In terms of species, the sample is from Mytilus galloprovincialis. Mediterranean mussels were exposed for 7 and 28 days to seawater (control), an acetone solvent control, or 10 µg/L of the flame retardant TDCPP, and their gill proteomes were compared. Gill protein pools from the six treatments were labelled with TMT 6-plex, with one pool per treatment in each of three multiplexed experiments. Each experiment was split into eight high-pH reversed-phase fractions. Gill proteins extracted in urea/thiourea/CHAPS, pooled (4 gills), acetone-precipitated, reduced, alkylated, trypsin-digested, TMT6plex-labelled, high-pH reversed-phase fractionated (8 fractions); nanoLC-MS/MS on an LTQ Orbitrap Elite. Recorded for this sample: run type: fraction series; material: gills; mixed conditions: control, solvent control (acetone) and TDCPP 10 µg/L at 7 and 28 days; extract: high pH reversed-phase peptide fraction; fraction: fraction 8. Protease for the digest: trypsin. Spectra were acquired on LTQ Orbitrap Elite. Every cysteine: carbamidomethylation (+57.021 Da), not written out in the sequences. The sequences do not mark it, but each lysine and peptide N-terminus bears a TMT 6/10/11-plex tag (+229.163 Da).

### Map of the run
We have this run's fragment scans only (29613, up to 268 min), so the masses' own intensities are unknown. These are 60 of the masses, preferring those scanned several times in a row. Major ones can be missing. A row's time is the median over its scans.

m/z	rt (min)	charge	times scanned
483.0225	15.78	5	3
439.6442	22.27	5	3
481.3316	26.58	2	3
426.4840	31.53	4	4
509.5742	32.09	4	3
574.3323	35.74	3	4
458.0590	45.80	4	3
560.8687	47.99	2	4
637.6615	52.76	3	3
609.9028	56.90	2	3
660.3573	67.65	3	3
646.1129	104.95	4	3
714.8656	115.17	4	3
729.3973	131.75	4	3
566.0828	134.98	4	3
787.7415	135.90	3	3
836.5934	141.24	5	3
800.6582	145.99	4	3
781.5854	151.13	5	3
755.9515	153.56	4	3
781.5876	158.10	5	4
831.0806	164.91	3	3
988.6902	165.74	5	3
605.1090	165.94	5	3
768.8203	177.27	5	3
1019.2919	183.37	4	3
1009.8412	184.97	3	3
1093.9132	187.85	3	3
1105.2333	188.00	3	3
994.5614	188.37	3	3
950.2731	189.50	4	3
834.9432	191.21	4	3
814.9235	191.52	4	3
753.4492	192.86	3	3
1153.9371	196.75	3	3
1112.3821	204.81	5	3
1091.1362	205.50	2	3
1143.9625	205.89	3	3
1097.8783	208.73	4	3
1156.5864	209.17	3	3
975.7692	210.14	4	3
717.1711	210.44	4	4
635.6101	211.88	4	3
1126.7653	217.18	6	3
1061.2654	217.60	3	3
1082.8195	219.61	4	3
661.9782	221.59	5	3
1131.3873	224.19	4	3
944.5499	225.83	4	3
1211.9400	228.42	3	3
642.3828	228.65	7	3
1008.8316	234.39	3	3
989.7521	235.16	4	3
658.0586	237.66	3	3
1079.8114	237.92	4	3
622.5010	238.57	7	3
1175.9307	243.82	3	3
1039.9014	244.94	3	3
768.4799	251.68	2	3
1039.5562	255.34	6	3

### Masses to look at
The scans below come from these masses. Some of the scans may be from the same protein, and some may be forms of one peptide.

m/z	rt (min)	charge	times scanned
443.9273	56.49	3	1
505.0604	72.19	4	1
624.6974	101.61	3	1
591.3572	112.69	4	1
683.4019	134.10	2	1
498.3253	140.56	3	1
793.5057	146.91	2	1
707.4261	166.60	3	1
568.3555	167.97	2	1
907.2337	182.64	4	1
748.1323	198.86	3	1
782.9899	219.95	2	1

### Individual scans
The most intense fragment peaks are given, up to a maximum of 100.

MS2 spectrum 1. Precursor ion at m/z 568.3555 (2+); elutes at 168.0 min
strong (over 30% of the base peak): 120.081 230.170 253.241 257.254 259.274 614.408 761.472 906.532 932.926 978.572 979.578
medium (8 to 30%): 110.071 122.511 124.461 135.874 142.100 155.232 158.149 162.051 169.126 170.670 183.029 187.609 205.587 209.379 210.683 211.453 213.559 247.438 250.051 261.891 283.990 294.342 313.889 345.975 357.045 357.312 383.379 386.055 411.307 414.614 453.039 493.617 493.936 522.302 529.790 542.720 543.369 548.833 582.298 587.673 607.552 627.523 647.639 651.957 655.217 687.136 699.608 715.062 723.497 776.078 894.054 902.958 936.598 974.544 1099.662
Best candidate: LLSAFLSR
P(correct): 0.85
Other possibilities: something else (confidence 0.15)
Marked peaks: {"y4+": 522.302, "b3+": 543.369, "b4+": 614.408, "b5+": 761.472, "F immonium": 120.081, "cleaved tag": 230.170}

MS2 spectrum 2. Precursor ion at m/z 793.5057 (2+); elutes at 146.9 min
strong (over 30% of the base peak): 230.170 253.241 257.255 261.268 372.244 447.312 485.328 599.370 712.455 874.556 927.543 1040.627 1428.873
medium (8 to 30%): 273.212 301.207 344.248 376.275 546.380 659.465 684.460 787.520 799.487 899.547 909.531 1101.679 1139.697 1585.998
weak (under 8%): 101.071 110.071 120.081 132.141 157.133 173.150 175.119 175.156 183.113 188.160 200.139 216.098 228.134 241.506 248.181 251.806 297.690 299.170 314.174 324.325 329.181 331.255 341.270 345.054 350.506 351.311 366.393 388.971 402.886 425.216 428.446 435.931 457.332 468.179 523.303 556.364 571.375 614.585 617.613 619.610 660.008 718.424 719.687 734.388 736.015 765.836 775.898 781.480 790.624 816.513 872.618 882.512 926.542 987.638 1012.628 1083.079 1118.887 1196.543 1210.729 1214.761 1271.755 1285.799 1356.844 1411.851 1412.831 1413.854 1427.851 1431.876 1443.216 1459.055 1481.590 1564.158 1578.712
Best candidate: AALNISQIVAK
P(correct): 0.99
Marked peaks: {"y1+": 376.275, "y2+": 447.312, "y3+": 546.380, "y4+": 659.465, "y5+": 787.520, "y6+": 874.556, "y7+": 987.638, "y8+": 1101.679, "y9+": 1214.761, "y10+": 1285.799, "b1+": 301.207, "b2+": 372.244, "b3+": 485.328, "b4+": 599.370, "b5+": 712.455, "b6+": 799.487, "b7+": 927.543, "b8+": 1040.627, "b9+": 1139.697, "b10+": 1210.729, "b6-H2O+": 781.480, "b7-H2O+": 909.531, "a1+": 273.212, "a2+": 344.248, "a3+": 457.332, "a4+": 571.375, "a5+": 684.460, "a7+": 899.547, "a8+": 1012.628, "p+": 1585.998, "internal LN-CO": 200.139, "internal SQ": 216.098, "internal LN": 228.134, "internal ALN": 299.170, "internal ISQ": 329.181, "Q immonium": 101.071, "cleaved tag": 230.170}

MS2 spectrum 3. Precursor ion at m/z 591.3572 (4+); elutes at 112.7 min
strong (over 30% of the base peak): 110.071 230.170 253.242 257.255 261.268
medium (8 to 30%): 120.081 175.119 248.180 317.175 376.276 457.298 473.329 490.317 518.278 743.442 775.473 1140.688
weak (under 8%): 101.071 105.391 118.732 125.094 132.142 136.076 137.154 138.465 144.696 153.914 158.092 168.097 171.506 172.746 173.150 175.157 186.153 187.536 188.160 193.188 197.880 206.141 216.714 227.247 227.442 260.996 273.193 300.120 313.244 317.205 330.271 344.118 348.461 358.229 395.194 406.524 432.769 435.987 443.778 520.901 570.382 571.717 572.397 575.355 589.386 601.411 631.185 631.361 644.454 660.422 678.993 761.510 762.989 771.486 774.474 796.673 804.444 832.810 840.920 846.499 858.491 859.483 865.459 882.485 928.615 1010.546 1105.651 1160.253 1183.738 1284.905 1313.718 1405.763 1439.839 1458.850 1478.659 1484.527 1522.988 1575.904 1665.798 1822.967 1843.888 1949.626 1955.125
Best candidate: SSNISFKPDSLRVPK
P(correct): 0.90
Marked peaks: {"y1+": 376.276, "y2+": 473.329, "y3+": 572.397, "y6+": 928.615, "y8+": 1140.688, "b1+": 317.205, "b3+": 518.278, "b4+": 631.361, "b6+": 865.459, "F immonium": 120.081, "cleaved tag": 230.170}
Probably co-isolated: GAVLFGHNPATIVSR [z=3] - y1+ 175.119, b2+ 358.229, b3+ 457.298, b4+ 570.382, y5+ 575.355, y7+ 743.442, b6+ 774.474

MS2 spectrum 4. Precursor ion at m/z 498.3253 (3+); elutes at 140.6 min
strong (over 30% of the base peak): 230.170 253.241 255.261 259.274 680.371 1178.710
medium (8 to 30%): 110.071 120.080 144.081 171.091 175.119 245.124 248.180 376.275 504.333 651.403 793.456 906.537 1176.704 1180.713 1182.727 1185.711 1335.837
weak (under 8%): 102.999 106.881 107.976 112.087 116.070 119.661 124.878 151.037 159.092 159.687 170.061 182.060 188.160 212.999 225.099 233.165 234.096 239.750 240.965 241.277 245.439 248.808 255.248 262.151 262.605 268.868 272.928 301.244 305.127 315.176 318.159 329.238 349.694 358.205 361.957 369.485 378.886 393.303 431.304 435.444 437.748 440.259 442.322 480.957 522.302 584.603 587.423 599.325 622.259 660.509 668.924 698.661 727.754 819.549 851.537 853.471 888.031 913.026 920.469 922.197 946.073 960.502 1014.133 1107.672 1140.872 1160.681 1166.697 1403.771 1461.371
Best candidate: KLLSAFLSR
P(correct): 0.90
Marked peaks: {"y1+": 175.119, "y2+": 262.151, "y4+": 522.302, "y6+": 680.371, "y7+": 793.456, "y8+": 906.537, "b1+": 587.423, "y2-NH3+": 245.124, "y3-NH3+": 358.205, "R-NH3 immonium": 112.087, "F immonium": 120.080, "cleaved tag": 230.170}

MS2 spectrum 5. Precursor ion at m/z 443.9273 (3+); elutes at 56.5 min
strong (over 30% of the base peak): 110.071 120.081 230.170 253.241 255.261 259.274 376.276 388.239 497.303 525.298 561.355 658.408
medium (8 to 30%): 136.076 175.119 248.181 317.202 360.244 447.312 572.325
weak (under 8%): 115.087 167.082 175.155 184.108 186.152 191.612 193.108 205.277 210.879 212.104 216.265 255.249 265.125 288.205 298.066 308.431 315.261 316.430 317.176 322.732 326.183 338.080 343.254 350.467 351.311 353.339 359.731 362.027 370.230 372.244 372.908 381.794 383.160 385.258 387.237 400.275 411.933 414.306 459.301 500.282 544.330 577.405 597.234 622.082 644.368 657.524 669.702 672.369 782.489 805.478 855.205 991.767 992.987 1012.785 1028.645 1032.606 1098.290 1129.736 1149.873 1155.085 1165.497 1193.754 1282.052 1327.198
Best candidate: SAHFPNAK
P(correct): 0.99
Marked peaks: {"y1+": 376.276, "y2+": 447.312, "y3+": 561.355, "y4+": 658.408, "y5+": 805.478, "b1+": 317.202, "b2+": 388.239, "b3+": 525.298, "b4+": 672.369, "y3-NH3+": 544.330, "b2-H2O+": 370.230, "a2+": 360.244, "a3+": 497.303, "a4+": 644.368, "internal PN-CO": 184.108, "internal PN": 212.104, "H immonium": 110.071, "F immonium": 120.081, "cleaved tag": 230.170}

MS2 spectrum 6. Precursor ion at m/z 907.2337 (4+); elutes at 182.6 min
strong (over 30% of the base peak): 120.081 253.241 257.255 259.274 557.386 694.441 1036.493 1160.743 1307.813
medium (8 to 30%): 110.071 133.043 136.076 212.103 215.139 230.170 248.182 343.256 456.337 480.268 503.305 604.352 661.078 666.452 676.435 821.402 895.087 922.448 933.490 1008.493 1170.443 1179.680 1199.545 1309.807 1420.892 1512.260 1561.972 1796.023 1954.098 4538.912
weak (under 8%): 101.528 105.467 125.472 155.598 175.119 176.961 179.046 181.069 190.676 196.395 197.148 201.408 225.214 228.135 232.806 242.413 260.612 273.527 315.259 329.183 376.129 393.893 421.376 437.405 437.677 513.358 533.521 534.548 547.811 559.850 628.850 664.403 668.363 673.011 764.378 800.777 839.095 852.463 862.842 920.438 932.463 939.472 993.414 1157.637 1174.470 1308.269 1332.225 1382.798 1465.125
Best candidate: ATTTCGTNYFGTLNVCNTLFPLLKPHAR
P(correct): 0.90
Marked peaks: {"y1+": 175.119, "y4+": 480.268, "y8+": 1160.743, "y9+": 1307.813, "y10+": 1420.892, "y13+": 1796.023, "b3+": 503.305, "b4+": 604.352, "b5+": 764.378, "b6+": 821.402, "b7+": 922.448, "b8+": 1036.493, "b9+": 1199.545, "a8+": 1008.493, "internal TLN": 329.183, "internal CNT": 376.129, "H immonium": 110.071, "F immonium": 120.081, "C(cam) immonium": 133.043, "Y immonium": 136.076, "cleaved tag": 230.170}

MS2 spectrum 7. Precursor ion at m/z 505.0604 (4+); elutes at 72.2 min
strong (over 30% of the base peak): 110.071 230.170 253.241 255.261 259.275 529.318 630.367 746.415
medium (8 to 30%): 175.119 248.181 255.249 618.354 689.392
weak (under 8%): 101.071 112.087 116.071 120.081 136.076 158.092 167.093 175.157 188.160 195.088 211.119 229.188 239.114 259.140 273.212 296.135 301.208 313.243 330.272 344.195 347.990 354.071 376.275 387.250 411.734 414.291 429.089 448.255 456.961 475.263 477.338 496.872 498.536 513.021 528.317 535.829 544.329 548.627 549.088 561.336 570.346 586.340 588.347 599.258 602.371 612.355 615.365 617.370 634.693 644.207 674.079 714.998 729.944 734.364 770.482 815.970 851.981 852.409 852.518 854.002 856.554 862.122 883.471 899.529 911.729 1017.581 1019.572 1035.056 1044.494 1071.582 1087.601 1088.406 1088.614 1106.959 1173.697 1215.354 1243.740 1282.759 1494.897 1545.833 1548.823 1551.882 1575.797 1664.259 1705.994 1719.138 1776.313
Best candidate: AKDAPMKLAQTR
P(correct): 0.85
Other possibilities: something else (confidence 0.15)
Marked peaks: {"y1+": 175.119, "y4+": 475.263, "y5+": 588.347, "y8+": 1173.697, "b1+": 301.208, "b3++": 387.250, "y1-NH3+": 158.092, "y2-NH3+": 259.140, "a1+": 273.212, "Q immonium": 101.071, "R-NH3 immonium": 112.087, "cleaved tag": 230.170}

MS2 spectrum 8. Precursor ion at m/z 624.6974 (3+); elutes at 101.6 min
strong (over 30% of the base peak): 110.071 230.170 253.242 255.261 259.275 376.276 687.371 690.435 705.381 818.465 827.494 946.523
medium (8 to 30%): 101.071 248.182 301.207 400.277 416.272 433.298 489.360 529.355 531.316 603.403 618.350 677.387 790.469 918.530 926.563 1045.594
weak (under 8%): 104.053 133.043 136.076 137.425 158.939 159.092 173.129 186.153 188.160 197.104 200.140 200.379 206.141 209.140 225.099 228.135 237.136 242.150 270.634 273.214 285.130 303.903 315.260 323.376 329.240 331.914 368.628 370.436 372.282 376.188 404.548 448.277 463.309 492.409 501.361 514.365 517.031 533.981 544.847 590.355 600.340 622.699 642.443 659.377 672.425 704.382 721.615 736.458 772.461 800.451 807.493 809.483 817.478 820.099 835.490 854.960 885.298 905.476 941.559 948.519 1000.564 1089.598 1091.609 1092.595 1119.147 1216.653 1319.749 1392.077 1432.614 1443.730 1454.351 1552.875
Best candidate: AVMSSIQVHSNLK
P(correct): 0.99
Marked peaks: {"y1+": 376.276, "y2+": 489.360, "y3+": 603.403, "y4+": 690.435, "y5+": 827.494, "y6+": 926.563, "b1+": 301.207, "b2+": 400.277, "b3+": 531.316, "b4+": 618.350, "b5+": 705.381, "b6+": 818.465, "b7+": 946.523, "b8+": 1045.594, "y4-H2O+": 672.425, "y5-H2O+": 809.483, "b4-H2O+": 600.340, "b5-H2O+": 687.371, "b6-H2O+": 800.451, "a1+": 273.214, "a2+": 372.282, "a4+": 590.355, "a5+": 677.387, "a6+": 790.469, "a7+": 918.530, "internal HS-CO": 197.104, "internal QV-CO": 200.140, "internal VH-CO": 209.140, "internal HS": 225.099, "internal QV": 228.135, "internal VH": 237.136, "internal IQ": 242.150, "Q immonium": 101.071, "M immonium": 104.053, "H immonium": 110.071, "cleaved tag": 230.170}

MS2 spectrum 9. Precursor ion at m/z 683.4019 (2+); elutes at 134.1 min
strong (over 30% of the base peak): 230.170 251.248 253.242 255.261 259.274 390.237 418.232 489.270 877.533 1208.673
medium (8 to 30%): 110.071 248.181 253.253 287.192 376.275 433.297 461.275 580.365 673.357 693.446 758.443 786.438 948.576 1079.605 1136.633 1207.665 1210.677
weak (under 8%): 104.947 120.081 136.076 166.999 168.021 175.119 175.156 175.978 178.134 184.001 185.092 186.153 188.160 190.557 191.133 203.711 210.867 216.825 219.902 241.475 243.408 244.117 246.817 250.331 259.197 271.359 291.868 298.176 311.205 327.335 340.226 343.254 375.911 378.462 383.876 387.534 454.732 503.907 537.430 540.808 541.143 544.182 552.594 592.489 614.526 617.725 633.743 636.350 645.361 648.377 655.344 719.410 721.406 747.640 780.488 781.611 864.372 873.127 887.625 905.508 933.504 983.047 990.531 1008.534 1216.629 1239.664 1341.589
Best candidate: GMAPSLFGK
P(correct): 0.99
Marked peaks: {"y1+": 376.275, "y2+": 433.297, "y3+": 580.365, "y4+": 693.446, "y5+": 780.488, "y6+": 877.533, "y7+": 948.576, "y8+": 1079.605, "b1+": 287.192, "b2+": 418.232, "b3+": 489.270, "b5+": 673.357, "b6+": 786.438, "b7+": 933.504, "b8+": 990.531, "b5-H2O+": 655.344, "a1+": 259.197, "a2+": 390.237, "a3+": 461.275, "a5+": 645.361, "a6+": 758.443, "a7+": 905.508, "internal PSL": 298.176, "F immonium": 120.081, "cleaved tag": 230.170}

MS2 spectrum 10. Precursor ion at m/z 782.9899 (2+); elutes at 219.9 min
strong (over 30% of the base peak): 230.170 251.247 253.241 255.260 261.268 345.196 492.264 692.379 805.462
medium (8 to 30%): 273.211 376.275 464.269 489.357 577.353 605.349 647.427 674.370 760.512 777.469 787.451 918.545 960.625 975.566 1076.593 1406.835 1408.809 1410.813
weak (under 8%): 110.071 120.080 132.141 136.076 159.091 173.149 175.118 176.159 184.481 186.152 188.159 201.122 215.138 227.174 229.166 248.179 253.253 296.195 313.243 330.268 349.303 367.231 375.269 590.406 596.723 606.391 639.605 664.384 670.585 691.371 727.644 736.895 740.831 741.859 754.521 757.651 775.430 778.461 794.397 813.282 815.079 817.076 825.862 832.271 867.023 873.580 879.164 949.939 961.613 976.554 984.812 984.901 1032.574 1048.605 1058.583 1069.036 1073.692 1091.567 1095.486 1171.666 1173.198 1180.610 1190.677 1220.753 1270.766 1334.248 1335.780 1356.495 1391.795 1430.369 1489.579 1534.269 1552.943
Best candidate: DFLSLLGTLK
P(correct): 0.99
Marked peaks: {"y1+": 376.275, "y2+": 489.357, "y3+": 590.406, "y4+": 647.427, "y5+": 760.512, "y7+": 960.625, "b1+": 345.196, "b2+": 492.264, "b3+": 605.349, "b4+": 692.379, "b5+": 805.462, "b6+": 918.545, "b7+": 975.566, "b4-H2O+": 674.370, "b5-H2O+": 787.451, "a2+": 464.269, "a3+": 577.353, "a4+": 664.384, "a5+": 777.469, "F immonium": 120.080, "cleaved tag": 230.170}

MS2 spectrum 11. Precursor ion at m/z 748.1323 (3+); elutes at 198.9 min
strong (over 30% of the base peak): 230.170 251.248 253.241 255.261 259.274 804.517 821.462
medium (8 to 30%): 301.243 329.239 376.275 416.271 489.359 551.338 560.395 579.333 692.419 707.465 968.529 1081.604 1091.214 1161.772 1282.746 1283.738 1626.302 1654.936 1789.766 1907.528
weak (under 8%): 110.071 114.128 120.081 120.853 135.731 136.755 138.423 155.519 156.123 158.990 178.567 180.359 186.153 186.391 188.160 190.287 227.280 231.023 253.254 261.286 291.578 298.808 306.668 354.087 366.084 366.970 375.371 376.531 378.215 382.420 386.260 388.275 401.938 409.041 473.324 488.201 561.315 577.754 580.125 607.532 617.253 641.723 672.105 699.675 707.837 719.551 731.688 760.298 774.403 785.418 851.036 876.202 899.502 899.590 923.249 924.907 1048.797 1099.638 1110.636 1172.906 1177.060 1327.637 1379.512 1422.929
Best candidate: VSYIEFLKPFALK
P(correct): 0.99
Marked peaks: {"y1+": 376.275, "y2+": 489.359, "y3+": 560.395, "y4+": 707.465, "y5+": 804.517, "y6+": 1161.772, "b1+": 329.239, "b2+": 416.271, "b3+": 579.333, "b4+": 692.419, "b5+": 821.462, "b6+": 968.529, "b7+": 1081.604, "a1+": 301.243, "a2+": 388.275, "a3+": 551.338, "F immonium": 120.081, "cleaved tag": 230.170}

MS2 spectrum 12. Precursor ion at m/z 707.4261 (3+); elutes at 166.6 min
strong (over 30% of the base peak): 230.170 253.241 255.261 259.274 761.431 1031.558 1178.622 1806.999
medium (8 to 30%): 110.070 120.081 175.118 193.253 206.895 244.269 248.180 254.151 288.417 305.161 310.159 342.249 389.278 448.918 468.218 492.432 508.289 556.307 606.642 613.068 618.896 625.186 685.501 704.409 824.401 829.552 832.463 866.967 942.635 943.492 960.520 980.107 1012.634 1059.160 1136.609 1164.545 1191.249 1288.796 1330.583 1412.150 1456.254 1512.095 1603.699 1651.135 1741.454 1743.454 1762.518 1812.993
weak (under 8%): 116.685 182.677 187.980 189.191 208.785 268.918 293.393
Best candidate: LKEIFAQAGPVVSFR
P(correct): 0.99
Marked peaks: {"y1+": 175.118, "y4+": 508.289, "y6+": 704.409, "y7+": 761.431, "y8+": 832.463, "y9+": 960.520, "y10+": 1031.558, "y11+": 1178.622, "b3+": 829.552, "b4+": 942.635, "b7+": 1288.796, "y2-NH3+": 305.161, "y9-NH3+": 943.492, "b2-NH3++": 342.249, "internal GPV": 254.151, "F immonium": 120.081, "cleaved tag": 230.170}

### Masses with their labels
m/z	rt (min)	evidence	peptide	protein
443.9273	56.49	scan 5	SAHFPNAK	EF-hand domain-containing protein (A0A8B6BEK1)
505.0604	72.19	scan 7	AKDAPMKLAQTR	Tektin (A0A8B6CY60)
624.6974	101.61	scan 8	AVMSSIQVHSNLK	EF-hand domain-containing protein (A0A8B6BEK1)
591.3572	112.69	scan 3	SSNISFKPDSLRVPK	Tektin (A0A8B6CY60)
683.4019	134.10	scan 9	GMAPSLFGK	EF-hand domain-containing protein (A0A8B6BEK1)
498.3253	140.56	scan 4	KLLSAFLSR	EF-hand domain-containing protein (A0A8B6BEK1)
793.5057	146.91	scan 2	AALNISQIVAK	L-xylulose reductase (A0A8B6DA65)
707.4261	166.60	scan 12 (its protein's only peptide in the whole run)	LKEIFAQAGPVVSFR	Cleavage stimulation factor subunit 2 (A0A8B6CNP0) (rests on one peptide)
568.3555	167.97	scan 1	LLSAFLSR	EF-hand domain-containing protein (A0A8B6BEK1)
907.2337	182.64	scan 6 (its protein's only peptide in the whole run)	ATTTCGTNYFGTLNVCNTLFPLLKPHAR	Uncharacterized protein (A0A3R5Q393) (rests on one peptide)
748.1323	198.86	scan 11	VSYIEFLKPFALK	EF-hand domain-containing protein (A0A8B6BEK1)
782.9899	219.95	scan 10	DFLSLLGTLK	EF-hand domain-containing protein (A0A8B6BEK1)

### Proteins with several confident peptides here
- Scans 1, 4, 5, 8, 9, 10 and 11: 7 peptides of EF-hand domain-containing protein (MGAL_10B044847, A0A8B6BEK1). These scans cover residues 247-259, 431-439, 509-518, 578-586, 714-721 and 812-824 of its 948 residues.
- Scans 3 and 7: 2 peptides of Tektin (MGAL_10B039022, A0A8B6CY60). These scans cover residues 195-209 and 305-316 of its 422 residues.